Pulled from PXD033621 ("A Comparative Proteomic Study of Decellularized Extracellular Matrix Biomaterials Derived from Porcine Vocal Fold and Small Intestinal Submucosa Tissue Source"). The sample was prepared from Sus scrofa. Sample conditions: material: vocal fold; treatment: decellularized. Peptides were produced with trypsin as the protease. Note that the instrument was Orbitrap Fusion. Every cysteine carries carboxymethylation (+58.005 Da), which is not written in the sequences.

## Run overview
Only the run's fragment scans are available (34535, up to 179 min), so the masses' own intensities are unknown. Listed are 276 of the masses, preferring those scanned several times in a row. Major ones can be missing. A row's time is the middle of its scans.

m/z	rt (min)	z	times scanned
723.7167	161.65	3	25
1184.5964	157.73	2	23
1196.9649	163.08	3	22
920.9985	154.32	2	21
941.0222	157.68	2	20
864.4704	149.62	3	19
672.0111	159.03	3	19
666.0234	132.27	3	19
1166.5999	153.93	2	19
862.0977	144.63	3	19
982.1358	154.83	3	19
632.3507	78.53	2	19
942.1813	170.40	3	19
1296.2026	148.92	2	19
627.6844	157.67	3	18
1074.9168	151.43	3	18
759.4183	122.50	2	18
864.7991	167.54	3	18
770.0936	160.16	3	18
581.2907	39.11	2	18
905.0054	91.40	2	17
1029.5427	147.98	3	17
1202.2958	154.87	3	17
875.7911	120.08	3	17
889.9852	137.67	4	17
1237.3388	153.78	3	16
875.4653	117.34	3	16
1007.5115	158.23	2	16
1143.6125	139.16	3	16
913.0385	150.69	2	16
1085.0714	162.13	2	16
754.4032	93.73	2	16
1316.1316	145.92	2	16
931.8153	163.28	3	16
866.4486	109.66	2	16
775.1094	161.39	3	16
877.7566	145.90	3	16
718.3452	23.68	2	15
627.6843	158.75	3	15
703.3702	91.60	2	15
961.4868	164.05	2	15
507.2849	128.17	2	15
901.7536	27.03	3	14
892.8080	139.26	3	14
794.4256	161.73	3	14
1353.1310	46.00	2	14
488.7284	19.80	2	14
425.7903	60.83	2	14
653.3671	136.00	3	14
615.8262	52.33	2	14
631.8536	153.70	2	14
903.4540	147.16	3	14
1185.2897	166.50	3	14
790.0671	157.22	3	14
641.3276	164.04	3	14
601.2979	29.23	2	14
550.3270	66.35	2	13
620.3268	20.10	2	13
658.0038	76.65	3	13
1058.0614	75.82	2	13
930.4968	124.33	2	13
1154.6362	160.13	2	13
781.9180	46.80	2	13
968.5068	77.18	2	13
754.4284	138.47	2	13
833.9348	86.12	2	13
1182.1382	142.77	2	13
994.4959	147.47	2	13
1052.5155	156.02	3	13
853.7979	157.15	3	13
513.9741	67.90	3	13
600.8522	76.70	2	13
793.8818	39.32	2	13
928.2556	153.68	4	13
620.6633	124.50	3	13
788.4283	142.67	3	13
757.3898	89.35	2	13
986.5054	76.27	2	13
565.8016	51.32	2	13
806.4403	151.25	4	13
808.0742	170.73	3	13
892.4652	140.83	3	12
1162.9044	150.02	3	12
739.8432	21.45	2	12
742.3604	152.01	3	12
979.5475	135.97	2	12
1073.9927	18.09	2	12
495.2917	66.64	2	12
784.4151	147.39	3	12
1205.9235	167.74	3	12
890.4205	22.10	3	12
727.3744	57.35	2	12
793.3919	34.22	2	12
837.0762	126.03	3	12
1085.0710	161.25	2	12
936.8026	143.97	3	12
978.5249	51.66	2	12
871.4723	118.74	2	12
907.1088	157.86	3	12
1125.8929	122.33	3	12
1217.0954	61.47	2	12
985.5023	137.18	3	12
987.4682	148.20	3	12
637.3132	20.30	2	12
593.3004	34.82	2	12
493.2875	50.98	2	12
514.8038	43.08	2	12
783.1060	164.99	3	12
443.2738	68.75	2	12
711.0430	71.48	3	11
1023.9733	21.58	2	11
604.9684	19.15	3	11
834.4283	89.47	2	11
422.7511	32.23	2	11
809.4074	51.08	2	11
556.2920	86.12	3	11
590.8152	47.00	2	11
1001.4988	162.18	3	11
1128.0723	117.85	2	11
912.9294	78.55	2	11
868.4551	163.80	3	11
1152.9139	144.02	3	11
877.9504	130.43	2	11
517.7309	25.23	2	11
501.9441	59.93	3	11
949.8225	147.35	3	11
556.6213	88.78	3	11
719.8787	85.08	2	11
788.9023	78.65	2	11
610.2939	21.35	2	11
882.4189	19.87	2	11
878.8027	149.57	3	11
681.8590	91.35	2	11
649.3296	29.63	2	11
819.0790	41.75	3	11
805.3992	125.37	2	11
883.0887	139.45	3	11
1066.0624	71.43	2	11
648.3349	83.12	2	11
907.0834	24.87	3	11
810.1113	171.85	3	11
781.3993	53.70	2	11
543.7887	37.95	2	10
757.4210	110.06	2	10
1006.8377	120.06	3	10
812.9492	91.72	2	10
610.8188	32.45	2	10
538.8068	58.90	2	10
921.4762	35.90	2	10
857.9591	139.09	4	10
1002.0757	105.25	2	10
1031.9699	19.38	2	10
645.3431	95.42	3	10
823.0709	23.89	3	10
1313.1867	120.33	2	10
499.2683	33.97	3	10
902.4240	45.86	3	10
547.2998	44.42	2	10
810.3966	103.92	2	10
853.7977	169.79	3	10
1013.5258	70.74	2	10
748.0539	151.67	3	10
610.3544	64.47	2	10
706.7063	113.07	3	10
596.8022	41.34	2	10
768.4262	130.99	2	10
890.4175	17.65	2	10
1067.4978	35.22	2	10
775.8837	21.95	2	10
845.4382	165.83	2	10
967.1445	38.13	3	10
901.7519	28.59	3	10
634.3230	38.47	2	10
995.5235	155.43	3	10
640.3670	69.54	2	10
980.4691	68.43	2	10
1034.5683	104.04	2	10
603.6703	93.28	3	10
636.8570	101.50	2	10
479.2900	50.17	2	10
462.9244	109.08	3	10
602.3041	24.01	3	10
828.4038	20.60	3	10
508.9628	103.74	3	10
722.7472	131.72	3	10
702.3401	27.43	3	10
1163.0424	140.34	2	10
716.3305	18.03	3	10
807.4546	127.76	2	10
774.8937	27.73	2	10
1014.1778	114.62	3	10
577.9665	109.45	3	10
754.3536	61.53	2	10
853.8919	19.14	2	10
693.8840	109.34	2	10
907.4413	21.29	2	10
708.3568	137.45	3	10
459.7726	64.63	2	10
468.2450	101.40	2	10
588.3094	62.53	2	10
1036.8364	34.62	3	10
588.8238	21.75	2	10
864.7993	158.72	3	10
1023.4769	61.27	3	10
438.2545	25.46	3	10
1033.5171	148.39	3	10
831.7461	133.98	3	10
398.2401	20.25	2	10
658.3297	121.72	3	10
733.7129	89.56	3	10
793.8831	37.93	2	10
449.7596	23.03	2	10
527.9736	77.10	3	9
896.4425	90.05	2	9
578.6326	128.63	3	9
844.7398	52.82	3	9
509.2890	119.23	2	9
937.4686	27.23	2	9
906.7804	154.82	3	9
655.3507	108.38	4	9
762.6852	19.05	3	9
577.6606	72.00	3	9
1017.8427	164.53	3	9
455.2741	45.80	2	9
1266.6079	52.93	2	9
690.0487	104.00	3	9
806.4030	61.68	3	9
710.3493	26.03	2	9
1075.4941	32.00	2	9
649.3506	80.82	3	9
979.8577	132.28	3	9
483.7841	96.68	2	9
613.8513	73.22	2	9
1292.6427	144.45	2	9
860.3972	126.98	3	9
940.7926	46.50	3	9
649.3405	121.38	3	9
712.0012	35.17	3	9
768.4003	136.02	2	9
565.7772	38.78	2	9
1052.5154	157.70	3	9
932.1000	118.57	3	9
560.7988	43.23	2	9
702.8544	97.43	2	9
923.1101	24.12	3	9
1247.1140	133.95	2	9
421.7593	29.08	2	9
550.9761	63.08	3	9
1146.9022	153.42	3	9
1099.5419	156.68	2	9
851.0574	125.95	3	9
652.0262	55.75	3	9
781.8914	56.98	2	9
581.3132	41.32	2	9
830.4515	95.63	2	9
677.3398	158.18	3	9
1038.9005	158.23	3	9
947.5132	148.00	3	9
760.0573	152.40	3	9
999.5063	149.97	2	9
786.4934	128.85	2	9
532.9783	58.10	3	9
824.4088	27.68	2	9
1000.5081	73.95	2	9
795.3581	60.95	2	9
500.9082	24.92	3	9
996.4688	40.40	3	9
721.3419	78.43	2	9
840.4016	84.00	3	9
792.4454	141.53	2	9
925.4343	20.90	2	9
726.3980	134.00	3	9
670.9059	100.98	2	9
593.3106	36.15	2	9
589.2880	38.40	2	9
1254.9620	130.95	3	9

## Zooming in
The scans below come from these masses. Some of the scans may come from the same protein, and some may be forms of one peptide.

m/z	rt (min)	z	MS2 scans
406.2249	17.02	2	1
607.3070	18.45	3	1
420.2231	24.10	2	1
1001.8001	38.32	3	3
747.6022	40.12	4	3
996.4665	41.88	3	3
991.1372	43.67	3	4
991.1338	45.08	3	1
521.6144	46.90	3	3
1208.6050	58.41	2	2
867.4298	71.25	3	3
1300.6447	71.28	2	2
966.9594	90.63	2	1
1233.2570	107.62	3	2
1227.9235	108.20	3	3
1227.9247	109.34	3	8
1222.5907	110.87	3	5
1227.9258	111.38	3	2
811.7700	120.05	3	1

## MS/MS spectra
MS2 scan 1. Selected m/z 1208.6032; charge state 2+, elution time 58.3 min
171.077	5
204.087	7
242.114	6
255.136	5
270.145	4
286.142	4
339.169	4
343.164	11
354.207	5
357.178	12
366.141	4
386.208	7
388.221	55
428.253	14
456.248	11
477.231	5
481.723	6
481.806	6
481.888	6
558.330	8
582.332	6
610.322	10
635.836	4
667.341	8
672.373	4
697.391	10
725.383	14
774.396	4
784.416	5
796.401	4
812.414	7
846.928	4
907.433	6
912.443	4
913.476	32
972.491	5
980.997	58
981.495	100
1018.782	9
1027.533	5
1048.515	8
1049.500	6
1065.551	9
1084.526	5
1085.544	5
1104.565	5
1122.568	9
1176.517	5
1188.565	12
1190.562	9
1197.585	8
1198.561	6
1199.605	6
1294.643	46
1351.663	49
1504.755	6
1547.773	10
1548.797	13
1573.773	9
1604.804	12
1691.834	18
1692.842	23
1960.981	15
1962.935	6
Top candidate: GEVGLP[Oxidation]GVSGPVGPP[Oxidation]GNP[Oxidation]GANGLP[Oxidation]GAK
How sure: favoured
Source protein: Collagen type I alpha 2 chain (COL1A2, A0A8W4FM91), if the peptide is right
Matched peaks:
171.077,int(P[Oxidation]G)
242.114,int(SGP)
270.145,int(P[Oxidation]GV)
286.142,b3
343.164,b4
357.178,int(P[Oxidation]GVS)
388.221,y4
428.253,a5
456.248,b5
558.330,y6
672.373,y7
697.391,a8
725.383,b8
774.396,y17²⁺
784.416,a9
812.414,b9
913.476,y10
972.491,y22-NH3²⁺
980.997,y22²⁺
981.495,y22²⁺ 13C
1027.533,y11
1065.551,b12
1084.526,y12
1104.565,b13-H2O
1122.568,b13
1197.585,y13
1199.605,prec-H2O²⁺
1294.643,y14
1351.663,y15
1547.773,y17
1604.804,y18
1691.834,y19
1692.842,y19 13C
1960.981,y22

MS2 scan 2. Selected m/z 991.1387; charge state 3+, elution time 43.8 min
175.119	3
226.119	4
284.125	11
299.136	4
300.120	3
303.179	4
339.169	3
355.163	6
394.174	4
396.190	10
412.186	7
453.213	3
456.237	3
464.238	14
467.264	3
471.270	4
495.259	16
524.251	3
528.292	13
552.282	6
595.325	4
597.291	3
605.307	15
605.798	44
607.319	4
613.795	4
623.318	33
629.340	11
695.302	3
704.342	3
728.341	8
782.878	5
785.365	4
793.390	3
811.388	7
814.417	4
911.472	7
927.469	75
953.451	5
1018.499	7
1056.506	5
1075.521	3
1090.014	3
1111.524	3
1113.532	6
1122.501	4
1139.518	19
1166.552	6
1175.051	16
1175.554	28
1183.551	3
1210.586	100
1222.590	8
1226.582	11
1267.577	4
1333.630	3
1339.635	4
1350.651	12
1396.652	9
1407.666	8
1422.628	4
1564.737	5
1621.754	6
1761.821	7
Top candidate: GPP[Oxidation]GAVGAP[Oxidation]GPQGFQGPAGEPGEP[Oxidation]GQTGPAGAR
How sure: favoured
Source protein: Collagen type I alpha 2 chain (COL1A2, A0A8W4FM91), if the peptide is right
Matched peaks:
175.119,y1
226.119,int(PQ)
284.125,int(GEP)
299.136,int(P[Oxidation]GQ)
300.120,int(GEP[Oxidation])
303.179,y3
339.169,int(PP[Oxidation]GA)
355.163,int(PAGE)
396.190,b5
453.213,int(P[Oxidation]GPQG)
464.238,y10²⁺
467.264,a6
471.270,y5
495.259,b6
528.292,y6
552.282,b7
595.325,a8
605.307,b8-H2O
605.798,y13²⁺
623.318,b8
629.340,y7
782.878,y17²⁺
793.390,b10
811.388,y18²⁺
814.417,y9
927.469,y10
1018.499,b12
1056.506,y11
1075.521,b13
1090.014,y23²⁺
1113.532,y12
1175.051,y25²⁺
1175.554,y25²⁺ 13C
1210.586,y13
1222.590,b14
1333.630,b15-NH3
1339.635,y14
1350.651,b15
1396.652,y15
1407.666,b16
1564.737,y17
1621.754,y18
1761.821,b20

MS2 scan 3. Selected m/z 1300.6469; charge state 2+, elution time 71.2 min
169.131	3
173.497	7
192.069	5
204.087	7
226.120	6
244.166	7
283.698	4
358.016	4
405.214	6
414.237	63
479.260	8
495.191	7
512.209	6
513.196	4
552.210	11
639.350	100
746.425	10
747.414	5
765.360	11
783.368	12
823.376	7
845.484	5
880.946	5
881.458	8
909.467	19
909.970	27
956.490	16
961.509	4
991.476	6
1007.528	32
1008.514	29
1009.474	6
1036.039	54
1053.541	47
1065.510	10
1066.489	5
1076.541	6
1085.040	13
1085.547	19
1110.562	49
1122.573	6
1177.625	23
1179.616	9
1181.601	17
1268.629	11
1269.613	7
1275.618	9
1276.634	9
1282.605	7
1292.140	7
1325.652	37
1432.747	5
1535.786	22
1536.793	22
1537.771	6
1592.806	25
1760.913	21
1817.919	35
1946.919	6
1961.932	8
Top candidate: GNDGSVGPVGPAGPIGSAGPP[Oxidation]GFPGAP[Oxidation]GPK
How sure: favoured
Source protein: Collagen type I alpha 2 chain (COL1A2, A0A8W4FM91), if the peptide is right
Matched peaks:
226.120,int(GPA)
244.166,y2
414.237,y4
479.260,int(PVGPAG)
512.209,b6-H2O
513.196,b6-NH3
639.350,y7
765.360,b9-H2O
783.368,b9
880.946,y20²⁺
909.467,y21²⁺
909.970,y21²⁺ 13C
956.490,y10
1007.528,y23²⁺
1036.039,y24²⁺
1053.541,y11
1065.510,b13
1110.562,y12
1181.601,y13
1268.629,y14
1292.140,prec-NH3²⁺
1325.652,y15
1535.786,y17
1536.793,y17 13C
1592.806,y18
1760.913,y20
1817.919,y21
1961.932,b23

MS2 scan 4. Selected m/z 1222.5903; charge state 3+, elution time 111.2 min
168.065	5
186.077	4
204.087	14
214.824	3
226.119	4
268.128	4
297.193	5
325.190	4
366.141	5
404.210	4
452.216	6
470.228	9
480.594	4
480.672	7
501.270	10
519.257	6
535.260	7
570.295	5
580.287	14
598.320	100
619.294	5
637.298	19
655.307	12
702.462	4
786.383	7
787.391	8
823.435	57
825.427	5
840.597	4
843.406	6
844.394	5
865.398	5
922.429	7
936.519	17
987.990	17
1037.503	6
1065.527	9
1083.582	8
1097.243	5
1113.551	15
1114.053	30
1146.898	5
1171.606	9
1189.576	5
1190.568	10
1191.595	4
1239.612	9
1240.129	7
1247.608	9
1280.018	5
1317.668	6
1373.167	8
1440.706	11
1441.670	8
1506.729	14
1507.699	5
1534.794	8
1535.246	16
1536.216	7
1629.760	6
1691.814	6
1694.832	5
Top candidate: TGDAGPVGPP[Oxidation]GPP[Oxidation]GPPGPPGPPSGGFDFSFLPQPPQEK
How sure: outside chance
Competing matches: TGDAGPVGPP[Oxidation]GPPGPP[Oxidation]GPPGPPSGGFDFSFLPQPPQEK [outside chance]
Source protein: Collagen type I alpha 1 chain (COL1A1, A0A8D1NJM6), if the peptide is right
Matched peaks (best match):
226.119,int(PQ)
268.128,int(GPP[Oxidation])
325.190,int(AGPV)
404.210,y3
452.216,int(PPQE)
501.270,y4
519.257,int(PP[Oxidation]GPPG)
598.320,y5
637.298,b8-H2O
655.307,b8
823.435,y7
865.398,b10
922.429,b11
936.519,y8
987.990,y18²⁺
1083.582,y9
1113.551,y21²⁺
1114.053,y21²⁺ 13C
1190.568,y23²⁺
1317.668,y11
1691.814,b20

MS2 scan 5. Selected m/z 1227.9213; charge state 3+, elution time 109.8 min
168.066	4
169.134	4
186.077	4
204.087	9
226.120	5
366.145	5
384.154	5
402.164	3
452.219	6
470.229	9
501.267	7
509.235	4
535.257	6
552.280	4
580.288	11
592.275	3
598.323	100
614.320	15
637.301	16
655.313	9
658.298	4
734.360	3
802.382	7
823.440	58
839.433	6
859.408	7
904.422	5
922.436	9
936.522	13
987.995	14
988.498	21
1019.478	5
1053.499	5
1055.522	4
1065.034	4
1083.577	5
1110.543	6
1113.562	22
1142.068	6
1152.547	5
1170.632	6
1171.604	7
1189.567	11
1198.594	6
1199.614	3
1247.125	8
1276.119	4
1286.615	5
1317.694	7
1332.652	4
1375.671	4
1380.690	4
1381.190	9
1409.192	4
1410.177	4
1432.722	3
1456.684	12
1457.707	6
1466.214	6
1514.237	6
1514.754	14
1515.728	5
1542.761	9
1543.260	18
Top candidate: TGDAGPVGPP[Oxidation]GPP[Oxidation]GPP[Oxidation]GPPGPPSGGFDFSFLPQPPQEK
How sure: favoured
Source protein: Collagen type I alpha 1 chain (COL1A1, A0A8D1NJM6), if the peptide is right
Matched peaks:
226.120,int(PQ)
384.154,b5-H2O
402.164,b5
452.219,int(PPQE)
501.267,y4
535.257,int(PP[Oxidation]GPP[Oxidation]G)
580.288,b7-H2O
598.323,y5
637.301,b8-H2O
655.313,b8
734.360,b9-H2O
823.440,y7
904.422,b11-H2O
922.436,b11
936.522,y8
987.995,y18²⁺
988.498,y18²⁺ 13C
1019.478,b12
1065.034,y20²⁺
1083.577,y9
1113.562,y21²⁺
1142.068,y22²⁺
1170.632,y10
1189.567,b14
1198.594,y23²⁺
1247.125,y24²⁺
1286.615,b15
1317.694,y11
1380.690,y27²⁺
1381.190,y27²⁺ 13C
1409.192,y28²⁺
1432.722,y12
1456.684,b17
1514.237,y30²⁺
1542.761,y31²⁺
1543.260,y31²⁺ 13C

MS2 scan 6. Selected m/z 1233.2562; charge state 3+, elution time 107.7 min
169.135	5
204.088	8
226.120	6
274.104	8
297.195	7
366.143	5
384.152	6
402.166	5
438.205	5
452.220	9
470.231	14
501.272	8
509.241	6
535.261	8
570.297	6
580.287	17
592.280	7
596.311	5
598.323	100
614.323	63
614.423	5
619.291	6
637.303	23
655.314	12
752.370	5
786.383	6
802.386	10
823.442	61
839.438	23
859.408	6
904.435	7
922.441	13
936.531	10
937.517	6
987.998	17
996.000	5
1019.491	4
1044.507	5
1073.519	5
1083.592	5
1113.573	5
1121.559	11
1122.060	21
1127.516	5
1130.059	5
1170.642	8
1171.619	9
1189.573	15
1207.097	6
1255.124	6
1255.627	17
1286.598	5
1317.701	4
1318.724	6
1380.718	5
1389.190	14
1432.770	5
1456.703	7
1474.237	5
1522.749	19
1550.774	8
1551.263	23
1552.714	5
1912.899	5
Top candidate: TGDAGPVGPP[Oxidation]GPP[Oxidation]GPP[Oxidation]GPP[Oxidation]GPPSGGFDFSFLPQPPQEK
How sure: outside chance
Source protein: Collagen type I alpha 1 chain (COL1A1, A0A8D1NJM6), if the peptide is right
Matched peaks:
226.120,int(PQ)
274.104,b3
384.152,b5-H2O
402.166,b5
438.205,int(P[Oxidation]GPP[Oxidation]G)
452.220,int(PPQE)
501.272,y4
509.241,int(P[Oxidation]GPPSG)
535.261,int(PP[Oxidation]GPP[Oxidation]G)
580.287,b7-H2O
598.323,y5
637.303,b8-H2O
655.314,b8
752.370,b9
823.442,y7
904.435,b11-H2O
922.441,b11
936.531,y8
987.998,y18²⁺
1019.491,b12
1083.592,y9
1121.559,y21²⁺
1122.060,y21²⁺ 13C
1170.642,y10
1189.573,b14
1255.124,y24²⁺
1255.627,y24²⁺ 13C
1317.701,y11
1456.703,b17
1550.774,y31²⁺
1551.263,y31²⁺ 13C

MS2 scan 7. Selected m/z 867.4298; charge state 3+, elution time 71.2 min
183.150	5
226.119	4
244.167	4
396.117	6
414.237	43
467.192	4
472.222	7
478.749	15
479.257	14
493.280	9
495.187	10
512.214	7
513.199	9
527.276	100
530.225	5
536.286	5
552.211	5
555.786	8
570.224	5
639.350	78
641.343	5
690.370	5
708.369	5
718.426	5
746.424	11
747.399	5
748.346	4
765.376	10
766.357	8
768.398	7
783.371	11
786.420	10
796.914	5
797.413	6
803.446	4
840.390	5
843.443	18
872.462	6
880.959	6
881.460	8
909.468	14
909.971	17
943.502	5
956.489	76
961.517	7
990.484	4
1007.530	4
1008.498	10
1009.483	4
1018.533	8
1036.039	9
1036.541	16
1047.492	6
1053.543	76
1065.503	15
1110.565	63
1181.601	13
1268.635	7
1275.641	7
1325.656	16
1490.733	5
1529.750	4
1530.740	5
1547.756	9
Top candidate: GNDGSVGPVGPAGPIGSAGPP[Oxidation]GFPGAP[Oxidation]GPK
How sure: favoured
Source protein: Collagen type I alpha 2 chain (COL1A2, A0A8W4FM91), if the peptide is right
Matched peaks:
226.119,int(GPA)
244.167,y2
414.237,y4
472.222,int(P[Oxidation]GFPG)
478.749,y10²⁺
493.280,int(PAGPIG)
512.214,b6-H2O
513.199,b6-NH3
527.276,y11²⁺
530.225,b6
555.786,y12²⁺
570.224,b7-NH3
639.350,y7
768.398,y17²⁺
783.371,b9
786.420,y8
796.914,y18²⁺
797.413,y18²⁺ 13C
840.390,b10
843.443,y9
880.959,y20²⁺
881.460,y20²⁺ 13C
909.468,y21²⁺
909.971,y21²⁺ 13C
956.489,y10
1007.530,y23²⁺
1036.039,y24²⁺
1036.541,y24²⁺ 13C
1047.492,b13-H2O
1053.543,y11
1065.503,b13
1110.565,y12
1181.601,y13
1268.635,y14
1275.641,b15
1325.656,y15
1490.733,b18
1529.750,b19-H2O
1530.740,b19-NH3
1547.756,b19

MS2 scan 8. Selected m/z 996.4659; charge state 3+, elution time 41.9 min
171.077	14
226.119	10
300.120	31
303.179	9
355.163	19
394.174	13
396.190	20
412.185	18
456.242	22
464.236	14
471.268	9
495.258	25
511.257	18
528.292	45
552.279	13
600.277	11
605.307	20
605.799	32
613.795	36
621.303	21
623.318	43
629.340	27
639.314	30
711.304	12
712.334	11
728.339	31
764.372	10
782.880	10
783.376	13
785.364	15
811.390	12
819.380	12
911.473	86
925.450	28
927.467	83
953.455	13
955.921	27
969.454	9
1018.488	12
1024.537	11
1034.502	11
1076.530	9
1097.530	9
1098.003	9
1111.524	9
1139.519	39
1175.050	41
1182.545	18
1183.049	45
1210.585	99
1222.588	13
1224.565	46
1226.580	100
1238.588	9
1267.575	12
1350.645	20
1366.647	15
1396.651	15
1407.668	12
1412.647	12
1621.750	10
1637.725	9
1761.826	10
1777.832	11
Top candidate: GPP[Oxidation]GAVGAP[Oxidation]GPQGFQGPAGEP[Oxidation]GEP[Oxidation]GQTGPAGAR
How sure: outside chance
Competing matches: GP[Oxidation]PGAVGAP[Oxidation]GPQGFQGPAGEP[Oxidation]GEP[Oxidation]GQTGPAGAR [outside chance]; GPP[Oxidation]GAVGAP[Oxidation]GP[Oxidation]QGFQGPAGEP[Oxidation]GEPGQTGPAGAR [outside chance]; GPP[Oxidation]GAVGAP[Oxidation]GPQGFQGP[Oxidation]AGEP[Oxidation]GEPGQTGPAGAR [outside chance]
Source protein: Collagen type I alpha 2 chain (COL1A2, A0A8W4FM91), if the peptide is right
Matched peaks (best match):
171.077,int(P[Oxidation]G)
226.119,int(PQ)
300.120,int(GEP[Oxidation])
303.179,y3
355.163,int(PAGE)
396.190,b5
464.236,y10²⁺
471.268,y5
495.258,b6
511.257,y6-NH3
528.292,y6
552.279,b7
600.277,int(P[Oxidation]GPQGF)
605.307,b8-H2O
613.795,y13²⁺
623.318,b8
629.340,y7
819.380,y18²⁺
927.467,y10
1018.488,b12
1098.003,y23²⁺
1183.049,y25²⁺
1222.588,b14
1226.580,y13
1350.645,b15
1407.668,b16
1412.647,y15
1761.826,b20

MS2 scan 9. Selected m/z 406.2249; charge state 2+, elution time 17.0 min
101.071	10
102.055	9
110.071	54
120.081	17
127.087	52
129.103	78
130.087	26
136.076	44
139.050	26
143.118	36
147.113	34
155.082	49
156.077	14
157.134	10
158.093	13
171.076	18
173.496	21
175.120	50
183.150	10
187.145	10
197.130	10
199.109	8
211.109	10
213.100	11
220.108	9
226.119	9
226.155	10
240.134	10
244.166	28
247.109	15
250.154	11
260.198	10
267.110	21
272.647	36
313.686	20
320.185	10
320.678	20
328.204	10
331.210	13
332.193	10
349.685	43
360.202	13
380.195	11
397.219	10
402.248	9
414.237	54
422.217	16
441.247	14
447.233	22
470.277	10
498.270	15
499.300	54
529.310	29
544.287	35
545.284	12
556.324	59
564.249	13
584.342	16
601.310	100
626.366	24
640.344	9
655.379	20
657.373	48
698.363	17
Top candidate: GPTGPAGVR
How sure: secure
Source protein: Collagen type I alpha 2 chain (COL1A2, A0A8W4FM91)
Matched peaks:
127.087,a2
155.082,b2
158.093,y1-NH3
175.120,y1
226.119,int(GPA)
250.154,y5²⁺
320.185,y7-H2O²⁺
320.678,y7-NH3²⁺
331.210,y3
397.219,prec-H2O²⁺
402.248,y4
499.300,y5
556.324,y6
640.344,y7-NH3
657.373,y7

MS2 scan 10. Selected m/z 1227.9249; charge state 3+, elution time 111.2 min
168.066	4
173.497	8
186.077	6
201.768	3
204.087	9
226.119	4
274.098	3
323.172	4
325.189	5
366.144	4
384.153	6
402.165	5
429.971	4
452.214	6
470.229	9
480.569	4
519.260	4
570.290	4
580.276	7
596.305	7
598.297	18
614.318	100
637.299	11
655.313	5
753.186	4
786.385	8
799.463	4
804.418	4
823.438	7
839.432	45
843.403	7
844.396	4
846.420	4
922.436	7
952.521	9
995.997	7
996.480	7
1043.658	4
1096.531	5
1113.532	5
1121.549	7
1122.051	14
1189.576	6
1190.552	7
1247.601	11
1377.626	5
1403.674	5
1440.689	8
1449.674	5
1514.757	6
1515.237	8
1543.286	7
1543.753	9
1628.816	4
Top candidate: TGDAGPVGPP[Oxidation]GP[Oxidation]PGPPGPPGPPSGGFDFSFLPQP[Oxidation]PQEK
How sure: outside chance
Competing matches: TGDAGPVGP[Oxidation]PGPP[Oxidation]GPPGPPGPPSGGFDFSFLPQP[Oxidation]PQEK [outside chance]; TGDAGPVGP[Oxidation]PGPPGPP[Oxidation]GPPGPPSGGFDFSFLPQP[Oxidation]PQEK [outside chance]
Source protein: Collagen type I alpha 1 chain (COL1A1, A0A8D1NJM6), if the peptide is right
Matched peaks (best match):
226.119,int(PQ)
325.189,int(AGPV)
384.153,b5-H2O
402.165,b5
519.260,int(P[Oxidation]PGPPG)
570.290,a7
580.276,b7-H2O
596.305,y5-H2O
598.297,b7
614.318,y5
637.299,b8-H2O
655.313,b8
839.432,y7
846.420,y15-H2O²⁺
922.436,b11
952.521,y8
995.997,y18²⁺
1121.549,y21²⁺
1122.051,y21²⁺ 13C
1189.576,y23-H2O²⁺
1440.689,b17

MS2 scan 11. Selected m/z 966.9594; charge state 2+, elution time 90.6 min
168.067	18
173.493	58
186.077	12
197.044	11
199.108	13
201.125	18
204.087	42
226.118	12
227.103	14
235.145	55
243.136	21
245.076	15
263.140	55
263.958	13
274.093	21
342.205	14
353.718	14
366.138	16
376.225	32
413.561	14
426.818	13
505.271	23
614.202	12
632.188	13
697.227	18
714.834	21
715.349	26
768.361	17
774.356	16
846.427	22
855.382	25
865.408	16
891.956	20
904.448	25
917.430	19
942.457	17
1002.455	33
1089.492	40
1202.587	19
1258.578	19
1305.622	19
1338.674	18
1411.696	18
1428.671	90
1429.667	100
Top candidate: YVLEPEISFSSDNSFAK
How sure: probable
Source protein: UDP-glucose ceramide glucosyltransferase-like 1 (UGGT1, A0A4X1VSC0)
Matched peaks:
201.125,y2-NH3
235.145,a2
263.140,b2
342.205,int(VLE)
376.225,b3
505.271,b4
714.834,y13²⁺
768.361,y7
855.382,y8
1002.455,y9
1089.492,y10
1202.587,y11
1428.671,y13
1429.667,y13 13C

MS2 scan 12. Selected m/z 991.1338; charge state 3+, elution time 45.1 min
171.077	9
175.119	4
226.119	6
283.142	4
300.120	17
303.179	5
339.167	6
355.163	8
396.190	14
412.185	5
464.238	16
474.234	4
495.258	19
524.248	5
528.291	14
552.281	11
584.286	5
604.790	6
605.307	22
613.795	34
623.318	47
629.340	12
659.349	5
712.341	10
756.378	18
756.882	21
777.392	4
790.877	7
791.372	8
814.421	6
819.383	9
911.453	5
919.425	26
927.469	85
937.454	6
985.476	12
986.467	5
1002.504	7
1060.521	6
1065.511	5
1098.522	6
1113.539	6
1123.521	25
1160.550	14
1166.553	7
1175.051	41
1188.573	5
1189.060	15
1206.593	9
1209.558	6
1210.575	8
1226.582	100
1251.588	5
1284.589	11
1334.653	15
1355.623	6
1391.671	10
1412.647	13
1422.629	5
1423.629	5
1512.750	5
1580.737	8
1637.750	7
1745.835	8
Top candidate: GPP[Oxidation]GAVGAPGPQGFQGPAGEP[Oxidation]GEP[Oxidation]GQTGPAGAR
How sure: uncertain
Competing matches: GP[Oxidation]PGAVGAPGPQGFQGPAGEP[Oxidation]GEP[Oxidation]GQTGPAGAR [outside chance]
Source protein: Collagen type I alpha 2 chain (COL1A2, A0A8W4FM91), if the peptide is right
Matched peaks (best match):
171.077,int(P[Oxidation]G)
175.119,y1
226.119,int(PQ)
283.142,int(GPQ)
300.120,int(GEP[Oxidation])
303.179,y3
339.167,int(PP[Oxidation]GA)
355.163,int(PAGE)
396.190,b5
464.238,y10²⁺
495.258,b6
528.291,y6
552.281,b7
584.286,int(PGPQGF)
604.790,y13-H2O²⁺
605.307,b8-H2O
613.795,y13²⁺
623.318,b8
629.340,y7
777.392,b10
790.877,y17²⁺
791.372,y17²⁺ 13C
814.421,y9
819.383,y18²⁺
927.469,y10
1002.504,b12
1113.539,y12
1175.051,y25²⁺
1206.593,b14
1209.558,y13-NH3
1210.575,y26²⁺
1226.582,y13
1334.653,b15
1355.623,y14
1391.671,b16
1412.647,y15
1580.737,y17
1637.750,y18
1745.835,b20

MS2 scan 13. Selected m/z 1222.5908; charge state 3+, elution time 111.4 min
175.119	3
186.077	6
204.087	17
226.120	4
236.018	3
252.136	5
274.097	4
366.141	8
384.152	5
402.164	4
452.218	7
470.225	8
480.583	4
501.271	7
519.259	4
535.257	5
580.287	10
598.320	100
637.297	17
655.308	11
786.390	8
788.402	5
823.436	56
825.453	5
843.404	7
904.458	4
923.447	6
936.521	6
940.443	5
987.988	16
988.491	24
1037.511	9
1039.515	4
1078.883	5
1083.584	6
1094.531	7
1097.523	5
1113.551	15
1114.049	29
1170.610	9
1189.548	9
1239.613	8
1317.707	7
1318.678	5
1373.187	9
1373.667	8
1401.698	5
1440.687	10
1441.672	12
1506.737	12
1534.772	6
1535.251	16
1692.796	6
Top candidate: no peptide assigned

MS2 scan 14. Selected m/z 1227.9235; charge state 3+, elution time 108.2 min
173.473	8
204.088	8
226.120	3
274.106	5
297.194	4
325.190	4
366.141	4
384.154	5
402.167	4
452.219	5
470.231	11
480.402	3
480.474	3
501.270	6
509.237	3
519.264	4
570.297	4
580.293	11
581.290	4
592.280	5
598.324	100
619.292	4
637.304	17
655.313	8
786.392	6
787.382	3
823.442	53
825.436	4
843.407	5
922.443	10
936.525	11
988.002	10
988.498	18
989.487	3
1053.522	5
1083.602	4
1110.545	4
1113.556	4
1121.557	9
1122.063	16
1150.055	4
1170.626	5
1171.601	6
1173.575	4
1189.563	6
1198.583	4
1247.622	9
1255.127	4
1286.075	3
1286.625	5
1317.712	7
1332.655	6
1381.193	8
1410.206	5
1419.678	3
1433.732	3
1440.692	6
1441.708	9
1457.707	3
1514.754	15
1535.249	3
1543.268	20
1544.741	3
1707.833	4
Top candidate: TGDAGPVGP[Oxidation]PGPPGP[Oxidation]PGPP[Oxidation]GPPSGGFDFSFLPQPPQEK
How sure: outside chance
Competing matches: TGDAGPVGP[Oxidation]PGPP[Oxidation]GPPGP[Oxidation]PGPPSGGFDFSFLPQPPQEK [outside chance]; TGDAGPVGPP[Oxidation]GPPGP[Oxidation]PGP[Oxidation]PGPPSGGFDFSFLPQPPQEK [outside chance]
Source protein: Collagen type I alpha 1 chain (COL1A1, A0A8D1NJM6), if the peptide is right
Matched peaks (best match):
226.120,int(PQ)
274.106,b3
325.190,int(AGPV)
384.154,b5-H2O
402.167,b5
452.219,int(PPQE)
501.270,y4
509.237,int(P[Oxidation]GPPSG)
519.264,int(P[Oxidation]PGPPG)
581.290,y5-NH3
598.324,y5
637.304,b8-H2O
655.313,b8
823.442,y7
922.443,b11
936.525,y8
988.002,y18²⁺
988.498,y18²⁺ 13C
1083.602,y9
1121.557,y21²⁺
1122.063,y21²⁺ 13C
1150.055,y22²⁺
1170.626,y10
1173.575,b14
1189.563,y23-H2O²⁺
1198.583,y23²⁺
1255.127,y24²⁺
1286.625,b15
1317.712,y11
1440.692,b17
1457.707,y29²⁺
1707.833,b20

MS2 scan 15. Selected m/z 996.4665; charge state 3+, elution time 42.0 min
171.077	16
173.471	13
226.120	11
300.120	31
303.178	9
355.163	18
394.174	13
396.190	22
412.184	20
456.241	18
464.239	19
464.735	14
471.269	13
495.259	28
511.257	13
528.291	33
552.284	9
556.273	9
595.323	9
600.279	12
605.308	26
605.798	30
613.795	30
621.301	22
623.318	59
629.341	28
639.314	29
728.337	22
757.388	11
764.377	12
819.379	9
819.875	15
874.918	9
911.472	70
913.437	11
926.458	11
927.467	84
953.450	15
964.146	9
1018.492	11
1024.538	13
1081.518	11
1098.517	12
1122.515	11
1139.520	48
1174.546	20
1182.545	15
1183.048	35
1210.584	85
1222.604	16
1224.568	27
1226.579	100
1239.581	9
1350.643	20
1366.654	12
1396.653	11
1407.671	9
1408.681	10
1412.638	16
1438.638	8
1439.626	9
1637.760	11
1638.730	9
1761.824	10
Top candidate: GPP[Oxidation]GAVGAP[Oxidation]GPQGFQGPAGEP[Oxidation]GEP[Oxidation]GQTGPAGAR
How sure: uncertain
Competing matches: GP[Oxidation]PGAVGAP[Oxidation]GPQGFQGPAGEP[Oxidation]GEP[Oxidation]GQTGPAGAR [outside chance]
Source protein: Collagen type I alpha 2 chain (COL1A2, A0A8W4FM91), if the peptide is right
Matched peaks (best match):
171.077,int(P[Oxidation]G)
226.120,int(PQ)
300.120,int(GEP[Oxidation])
303.178,y3
355.163,int(PAGE)
396.190,b5
464.239,y10²⁺
471.269,y5
495.259,b6
511.257,y6-NH3
528.291,y6
552.284,b7
595.323,a8
600.279,int(P[Oxidation]GPQGF)
605.308,b8-H2O
613.795,y13²⁺
623.318,b8
629.341,y7
757.388,y8
819.379,y18²⁺
819.875,y18²⁺ 13C
927.467,y10
1018.492,b12
1174.546,y25-NH3²⁺
1183.048,y25²⁺
1222.604,b14
1226.579,y13
1350.643,b15
1407.671,b16
1408.681,b16 13C
1412.638,y15
1637.760,y18
1761.824,b20

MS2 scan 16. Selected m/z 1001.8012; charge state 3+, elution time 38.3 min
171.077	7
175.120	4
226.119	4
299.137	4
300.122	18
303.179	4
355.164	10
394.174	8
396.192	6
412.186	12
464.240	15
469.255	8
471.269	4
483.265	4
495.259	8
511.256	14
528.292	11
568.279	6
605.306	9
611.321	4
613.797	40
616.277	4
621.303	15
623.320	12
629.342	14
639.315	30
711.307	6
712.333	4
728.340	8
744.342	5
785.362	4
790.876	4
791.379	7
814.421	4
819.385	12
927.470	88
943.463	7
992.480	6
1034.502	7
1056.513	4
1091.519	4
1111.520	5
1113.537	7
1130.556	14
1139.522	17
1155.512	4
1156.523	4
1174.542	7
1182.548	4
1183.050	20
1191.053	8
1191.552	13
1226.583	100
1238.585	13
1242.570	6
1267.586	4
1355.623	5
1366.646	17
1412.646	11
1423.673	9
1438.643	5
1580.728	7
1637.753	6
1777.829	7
Top candidate: GP[Oxidation]P[Oxidation]GAVGAP[Oxidation]GPQGFQGPAGEP[Oxidation]GEP[Oxidation]GQTGPAGAR
How sure: favoured
Source protein: Collagen type I alpha 2 chain (COL1A2, A0A8W4FM91), if the peptide is right
Matched peaks:
171.077,b2
175.120,y1
226.119,int(PQ)
299.137,int(P[Oxidation]GQ)
300.122,int(GEP[Oxidation])
303.179,y3
355.164,int(P[Oxidation]P[Oxidation]GA)
394.174,b5-H2O
396.192,int(P[Oxidation]GPQ)
412.186,b5
464.240,y10²⁺
471.269,y5
511.256,b6
528.292,y6
568.279,b7
611.321,a8
613.797,y13²⁺
621.303,b8-H2O
629.342,y7
639.315,b8
790.876,y17²⁺
791.379,b10-H2O
814.421,y9
819.385,y18²⁺
927.470,y10
1034.502,b12
1056.513,y11
1091.519,b13
1113.537,y12
1174.542,y25-NH3²⁺
1183.050,y25²⁺
1226.583,y13
1238.585,b14
1355.623,y14
1366.646,b15
1412.646,y15
1423.673,b16
1580.728,y17
1637.753,y18
1777.829,b20

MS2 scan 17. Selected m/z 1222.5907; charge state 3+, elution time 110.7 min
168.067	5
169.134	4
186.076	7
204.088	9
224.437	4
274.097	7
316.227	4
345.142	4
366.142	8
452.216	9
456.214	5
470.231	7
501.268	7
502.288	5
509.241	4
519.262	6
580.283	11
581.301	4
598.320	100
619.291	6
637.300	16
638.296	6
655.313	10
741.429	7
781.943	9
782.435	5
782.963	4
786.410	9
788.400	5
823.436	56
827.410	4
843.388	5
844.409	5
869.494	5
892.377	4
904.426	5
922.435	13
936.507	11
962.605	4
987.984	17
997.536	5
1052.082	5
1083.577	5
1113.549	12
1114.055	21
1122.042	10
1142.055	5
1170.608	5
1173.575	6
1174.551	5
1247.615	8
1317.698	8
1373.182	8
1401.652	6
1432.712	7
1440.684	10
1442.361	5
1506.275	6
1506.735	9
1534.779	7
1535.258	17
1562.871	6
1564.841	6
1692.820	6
Top candidate: TGDAGPVGPP[Oxidation]GPPGPP[Oxidation]GPPGPPSGGFDFSFLPQPPQEK
How sure: outside chance
Competing matches: TGDAGPVGPP[Oxidation]GPP[Oxidation]GPPGPPGPPSGGFDFSFLPQPPQEK [outside chance]
Source protein: Collagen type I alpha 1 chain (COL1A1, A0A8D1NJM6), if the peptide is right
Matched peaks (best match):
345.142,b4
452.216,int(PPQE)
501.268,y4
580.283,b7-H2O
581.301,y5-NH3
598.320,y5
637.300,b8-H2O
655.313,b8
823.436,y7
904.426,b11-H2O
922.435,b11
936.507,y8
987.984,y18²⁺
1083.577,y9
1113.549,y21²⁺
1114.055,y21²⁺ 13C
1142.055,y22²⁺
1170.608,y10
1173.575,b14
1317.698,y11
1432.712,y12
1440.684,b17

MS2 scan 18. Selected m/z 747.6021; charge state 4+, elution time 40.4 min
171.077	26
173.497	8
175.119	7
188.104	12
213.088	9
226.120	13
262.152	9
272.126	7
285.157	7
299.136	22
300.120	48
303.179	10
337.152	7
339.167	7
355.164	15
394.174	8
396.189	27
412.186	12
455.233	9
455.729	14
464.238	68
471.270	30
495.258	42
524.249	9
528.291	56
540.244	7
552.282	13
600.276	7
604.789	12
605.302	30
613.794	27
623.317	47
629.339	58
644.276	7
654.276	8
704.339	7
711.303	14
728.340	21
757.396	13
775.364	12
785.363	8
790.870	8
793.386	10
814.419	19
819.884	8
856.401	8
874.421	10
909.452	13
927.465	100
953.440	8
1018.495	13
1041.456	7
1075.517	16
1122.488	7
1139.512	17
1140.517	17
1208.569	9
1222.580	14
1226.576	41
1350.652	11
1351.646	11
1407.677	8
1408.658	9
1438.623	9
Top candidate: GPP[Oxidation]GAVGAP[Oxidation]GPQGFQGPAGEP[Oxidation]GEP[Oxidation]GQTGPAGAR
How sure: uncertain
Competing matches: GP[Oxidation]PGAVGAP[Oxidation]GPQGFQGPAGEP[Oxidation]GEP[Oxidation]GQTGPAGAR [outside chance]
Source protein: Collagen type I alpha 2 chain (COL1A2, A0A8W4FM91), if the peptide is right
Matched peaks (best match):
171.077,int(P[Oxidation]G)
175.119,y1
226.120,int(PQ)
285.157,int(GAVG)
299.136,int(P[Oxidation]GQ)
300.120,int(GEP[Oxidation])
303.179,y3
339.167,int(PP[Oxidation]GA)
355.164,int(PAGE)
396.189,b5
455.233,y10-H2O²⁺
455.729,y10-NH3²⁺
464.238,y10²⁺
471.270,y5
495.258,b6
528.291,y6
552.282,b7
600.276,int(P[Oxidation]GPQGF)
604.789,y13-H2O²⁺
605.302,b8-H2O
613.794,y13²⁺
623.317,b8
629.339,y7
757.396,y8
790.870,y17²⁺
793.386,b10
814.419,y9
909.452,y10-H2O
927.465,y10
1018.495,b12
1075.517,b13
1208.569,y13-H2O
1222.580,b14
1226.576,y13
1350.652,b15
1351.646,y30-H2O²⁺
1407.677,b16
1408.658,y31-NH3²⁺

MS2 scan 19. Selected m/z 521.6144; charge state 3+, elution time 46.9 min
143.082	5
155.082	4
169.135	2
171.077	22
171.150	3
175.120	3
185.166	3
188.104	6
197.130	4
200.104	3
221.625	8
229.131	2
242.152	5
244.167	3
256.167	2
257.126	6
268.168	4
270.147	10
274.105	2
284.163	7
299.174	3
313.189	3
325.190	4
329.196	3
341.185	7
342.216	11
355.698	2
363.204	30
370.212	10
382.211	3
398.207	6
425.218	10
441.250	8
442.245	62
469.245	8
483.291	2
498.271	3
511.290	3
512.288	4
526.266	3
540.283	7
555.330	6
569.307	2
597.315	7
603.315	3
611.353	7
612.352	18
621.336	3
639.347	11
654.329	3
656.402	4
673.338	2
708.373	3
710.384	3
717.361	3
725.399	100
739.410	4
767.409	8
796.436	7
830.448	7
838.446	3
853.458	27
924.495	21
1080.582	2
Top candidate: GAAGLP[Oxidation]GVAGAP[Oxidation]GLP[Oxidation]GPR
How sure: probable
Source protein: Collagen type I alpha 2 chain (COL1A2, A0A8W4FM91)
Matched peaks:
143.082,int(AA)
155.082,int(GP)
171.077,int(P[Oxidation]G)
175.120,y1
200.104,b3
221.625,y4²⁺
229.131,a4
242.152,int(AGL)
257.126,b4
270.147,int(P[Oxidation]GV)
284.163,int(GLP[Oxidation])
299.174,int(VAGA)
313.189,int(AAGL)
329.196,y3
341.185,int(GLP[Oxidation]G)
342.216,a5
363.204,y7²⁺
370.212,b5
398.207,int(P[Oxidation]GVAG)
425.218,y4-NH3
442.245,y4
469.245,int(P[Oxidation]GVAGA)
512.288,y11²⁺
540.283,b7
555.330,y5
597.315,y13²⁺
611.353,a8
612.352,y6
621.336,b8-H2O
639.347,b8
708.373,y7-NH3
710.384,b9
725.399,y7
739.410,a10
767.409,b10
796.436,y8
838.446,b11
853.458,y9
924.495,y10
1080.582,y12

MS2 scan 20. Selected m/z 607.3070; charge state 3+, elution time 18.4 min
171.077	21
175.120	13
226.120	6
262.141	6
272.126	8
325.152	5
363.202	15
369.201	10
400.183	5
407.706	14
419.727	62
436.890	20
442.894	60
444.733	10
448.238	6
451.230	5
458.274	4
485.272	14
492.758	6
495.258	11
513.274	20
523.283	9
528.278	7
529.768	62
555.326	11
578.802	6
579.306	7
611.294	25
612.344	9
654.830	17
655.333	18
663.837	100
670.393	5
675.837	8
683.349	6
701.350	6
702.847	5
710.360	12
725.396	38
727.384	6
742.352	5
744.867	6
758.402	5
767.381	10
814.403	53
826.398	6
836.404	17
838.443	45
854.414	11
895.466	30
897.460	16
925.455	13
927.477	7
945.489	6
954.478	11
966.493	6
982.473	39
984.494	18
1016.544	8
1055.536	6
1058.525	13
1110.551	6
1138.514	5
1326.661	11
Top candidate: RGPNGEVGSAGP[Oxidation]P[Oxidation]GPP[Oxidation]GLR
How sure: favoured
Source protein: Collagen type I alpha 2 chain (COL1A2, A0A8W4FM91), if the peptide is right
Matched peaks:
171.077,int(GP[Oxidation])
175.120,y1
325.152,int(GPP[Oxidation]G)
363.202,y7²⁺
400.183,int(NGEV)
419.727,y8²⁺
448.238,y9²⁺
458.274,y4
555.326,y5
611.294,b6
612.344,y6
710.360,b7
725.396,y7
767.381,b8
814.403,b18-H2O²⁺
836.404,b9-H2O
838.443,y8
854.414,b9
895.466,y9
897.460,a10
925.455,b10
954.478,a11
982.473,b11
1110.551,y12

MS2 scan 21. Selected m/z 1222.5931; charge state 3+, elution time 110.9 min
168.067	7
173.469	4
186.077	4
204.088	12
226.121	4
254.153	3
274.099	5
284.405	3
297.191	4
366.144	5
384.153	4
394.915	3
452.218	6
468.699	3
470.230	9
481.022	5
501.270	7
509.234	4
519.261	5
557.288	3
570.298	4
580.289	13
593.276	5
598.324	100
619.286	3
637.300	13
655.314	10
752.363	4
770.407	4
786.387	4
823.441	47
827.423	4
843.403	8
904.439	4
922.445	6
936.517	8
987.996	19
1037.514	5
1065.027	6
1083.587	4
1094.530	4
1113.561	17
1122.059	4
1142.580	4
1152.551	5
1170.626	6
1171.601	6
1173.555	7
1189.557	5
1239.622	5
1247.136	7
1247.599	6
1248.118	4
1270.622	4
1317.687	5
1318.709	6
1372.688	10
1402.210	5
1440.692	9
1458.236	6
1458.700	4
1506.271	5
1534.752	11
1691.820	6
Top candidate: TGDAGPVGPP[Oxidation]GPPGPP[Oxidation]GPPGPPSGGFDFSFLPQPPQEK
How sure: outside chance
Competing matches: TGDAGPVGPP[Oxidation]GPP[Oxidation]GPPGPPGPPSGGFDFSFLPQPPQEK [outside chance]
Source protein: Collagen type I alpha 1 chain (COL1A1, A0A8D1NJM6), if the peptide is right
Matched peaks (best match):
226.121,int(PQ)
254.153,int(GPV)
274.099,b3
384.153,b5-H2O
452.218,int(PPQE)
501.270,y4
519.261,int(PP[Oxidation]GPPG)
598.324,y5
637.300,b8-H2O
655.314,b8
752.363,b9
823.441,y7
904.439,b11-H2O
922.445,b11
936.517,y8
987.996,y18²⁺
1065.027,y20²⁺
1083.587,y9
1113.561,y21²⁺
1170.626,y10
1173.555,b14
1189.557,y23-H2O²⁺
1247.136,y24²⁺
1270.622,b15
1317.687,y11
1372.688,y27²⁺
1440.692,b17
1506.271,y30²⁺
1534.752,y31²⁺
1691.820,b20

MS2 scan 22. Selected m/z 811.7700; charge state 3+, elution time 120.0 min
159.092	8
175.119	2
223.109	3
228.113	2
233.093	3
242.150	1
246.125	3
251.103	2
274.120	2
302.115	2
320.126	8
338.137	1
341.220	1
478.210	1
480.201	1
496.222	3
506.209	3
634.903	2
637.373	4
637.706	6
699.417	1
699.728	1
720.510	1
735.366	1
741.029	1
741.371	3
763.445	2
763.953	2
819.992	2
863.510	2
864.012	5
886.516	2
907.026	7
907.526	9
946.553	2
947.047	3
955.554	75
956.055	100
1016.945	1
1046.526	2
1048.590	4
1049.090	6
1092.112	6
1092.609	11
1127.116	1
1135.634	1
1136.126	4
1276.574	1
Top candidate: YSSWPSSLQELLRPTFPGVIR
How sure: secure
Source protein: UDP-glucose ceramide glucosyltransferase-like 1 (UGGT1, A0A4X1VSC0)
Matched peaks:
159.092,W immonium
175.119,y1
223.109,a2
233.093,b2-H2O
242.150,int(LQ)
246.125,int(SW-CO)
251.103,b2
274.120,int(SW)
320.126,b3-H2O
338.137,b3
506.209,b4-H2O
634.903,y11²⁺
699.417,y12²⁺
763.445,y13²⁺
763.953,y13²⁺ 13C
819.992,y14²⁺
863.510,y15²⁺
864.012,y15²⁺ 13C
886.516,y8
907.026,y16²⁺
907.526,y16²⁺ 13C
946.553,y17-H2O²⁺
947.047,y17-NH3²⁺
955.554,y17²⁺
956.055,y17²⁺ 13C
1048.590,y18²⁺
1049.090,y18²⁺ 13C
1092.112,y19²⁺
1092.609,y19²⁺ 13C
1127.116,y20-NH3²⁺
1135.634,y20²⁺

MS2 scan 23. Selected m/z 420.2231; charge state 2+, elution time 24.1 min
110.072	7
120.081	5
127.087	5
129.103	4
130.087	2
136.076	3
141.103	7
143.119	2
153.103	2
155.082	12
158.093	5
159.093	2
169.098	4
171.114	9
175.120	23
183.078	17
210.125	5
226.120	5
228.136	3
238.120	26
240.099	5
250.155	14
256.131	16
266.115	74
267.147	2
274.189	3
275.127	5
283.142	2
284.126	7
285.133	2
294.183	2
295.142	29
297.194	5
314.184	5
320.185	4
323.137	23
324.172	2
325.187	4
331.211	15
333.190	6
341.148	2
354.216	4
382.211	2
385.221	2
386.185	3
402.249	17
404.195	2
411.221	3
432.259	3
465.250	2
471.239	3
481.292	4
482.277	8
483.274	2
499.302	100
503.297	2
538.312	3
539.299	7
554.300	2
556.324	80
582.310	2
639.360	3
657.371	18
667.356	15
Relative to scan 9, the neutral mass is about 28.00 Da heavier. Shared peaks include scan 9's y1, y3, y4, y5, y5²⁺, y6 and y7. Shifted by that mass: that scan's b2 to 183.078.
Top candidate: [Formyl]-GPTGPAGVR
How sure: probable
Source protein: Collagen type I alpha 2 chain (COL1A2, A0A8W4FM91)
Matched peaks:
141.103,int(PA-CO)
155.082,a2
158.093,y1-NH3
169.098,int(PA)
175.120,y1
183.078,b2
226.120,int(GPA)
228.136,int(AGV)
250.155,y5²⁺
256.131,a3
266.115,b3-H2O
274.189,y2
283.142,int(GPAG)
284.126,b3
314.184,y3-NH3
320.185,y7-H2O²⁺
323.137,b4-H2O
325.187,int(PAGV)
331.211,y3
341.148,b4
385.221,y4-NH3
402.249,y4
411.221,prec-H2O²⁺
482.277,y5-NH3
499.302,y5
539.299,y6-NH3
556.324,y6
639.360,y7-H2O
657.371,y7

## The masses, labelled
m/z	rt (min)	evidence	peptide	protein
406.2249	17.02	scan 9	GPTGPAGVR	COL1A2
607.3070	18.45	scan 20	RGPNGEVGSAGP[Oxidation]P[Oxidation]GPP[Oxidation]GLR (uncertain)	COL1A2, if the peptide is right
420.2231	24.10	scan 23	[Formyl]-GPTGPAGVR	COL1A2
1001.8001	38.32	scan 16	GP[Oxidation]P[Oxidation]GAVGAP[Oxidation]GPQGFQGPAGEP[Oxidation]GEP[Oxidation]GQTGPAGAR (uncertain)	COL1A2, if the peptide is right
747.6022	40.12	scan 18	GPP[Oxidation]GAVGAP[Oxidation]GPQGFQGPAGEP[Oxidation]GEP[Oxidation]GQTGPAGAR (only a guess)	COL1A2, if the peptide is right
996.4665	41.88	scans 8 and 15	GPP[Oxidation]GAVGAP[Oxidation]GPQGFQGPAGEP[Oxidation]GEP[Oxidation]GQTGPAGAR (uncertain)	COL1A2, if the peptide is right
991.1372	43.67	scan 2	GPP[Oxidation]GAVGAP[Oxidation]GPQGFQGPAGEPGEP[Oxidation]GQTGPAGAR (uncertain)	COL1A2, if the peptide is right
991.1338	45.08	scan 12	GPP[Oxidation]GAVGAPGPQGFQGPAGEP[Oxidation]GEP[Oxidation]GQTGPAGAR (uncertain)	COL1A2, if the peptide is right
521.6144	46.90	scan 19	GAAGLP[Oxidation]GVAGAP[Oxidation]GLP[Oxidation]GPR	COL1A2
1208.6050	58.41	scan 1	GEVGLP[Oxidation]GVSGPVGPP[Oxidation]GNP[Oxidation]GANGLP[Oxidation]GAK (uncertain)	COL1A2, if the peptide is right
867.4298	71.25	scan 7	GNDGSVGPVGPAGPIGSAGPP[Oxidation]GFPGAP[Oxidation]GPK (uncertain)	COL1A2, if the peptide is right
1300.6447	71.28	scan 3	GNDGSVGPVGPAGPIGSAGPP[Oxidation]GFPGAP[Oxidation]GPK (uncertain)	COL1A2, if the peptide is right
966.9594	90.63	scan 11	YVLEPEISFSSDNSFAK	UGGT1
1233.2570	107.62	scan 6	TGDAGPVGPP[Oxidation]GPP[Oxidation]GPP[Oxidation]GPP[Oxidation]GPPSGGFDFSFLPQPPQEK (only a guess)	COL1A1, if the peptide is right
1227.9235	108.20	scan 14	TGDAGPVGP[Oxidation]PGPPGP[Oxidation]PGPP[Oxidation]GPPSGGFDFSFLPQPPQEK (only a guess)	COL1A1, if the peptide is right
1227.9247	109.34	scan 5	TGDAGPVGPP[Oxidation]GPP[Oxidation]GPP[Oxidation]GPPGPPSGGFDFSFLPQPPQEK (uncertain)	COL1A1, if the peptide is right
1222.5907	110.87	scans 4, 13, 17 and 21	TGDAGPVGPP[Oxidation]GPPGPP[Oxidation]GPPGPPSGGFDFSFLPQPPQEK (only a guess)	COL1A1, if the peptide is right
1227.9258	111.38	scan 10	TGDAGPVGPP[Oxidation]GP[Oxidation]PGPPGPPGPPSGGFDFSFLPQP[Oxidation]PQEK (only a guess)	COL1A1, if the peptide is right
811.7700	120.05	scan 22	YSSWPSSLQELLRPTFPGVIR	UGGT1

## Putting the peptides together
- Scans 9, 19 and 23: 2 peptides of Collagen type I alpha 2 chain (COL1A2, A0A8W4FM91). These scans cover residues 312-329 and 426-434 of its 1367 residues. Scans 1, 2, 3, 7, 8, 12, 15, 16, 18 and 20 may belong here too.
- Scans 11 and 22: 2 peptides of UDP-glucose ceramide glucosyltransferase-like 1 (UGGT1, A0A4X1VSC0). These scans cover residues 470-490 and 1039-1055 of its 1573 residues.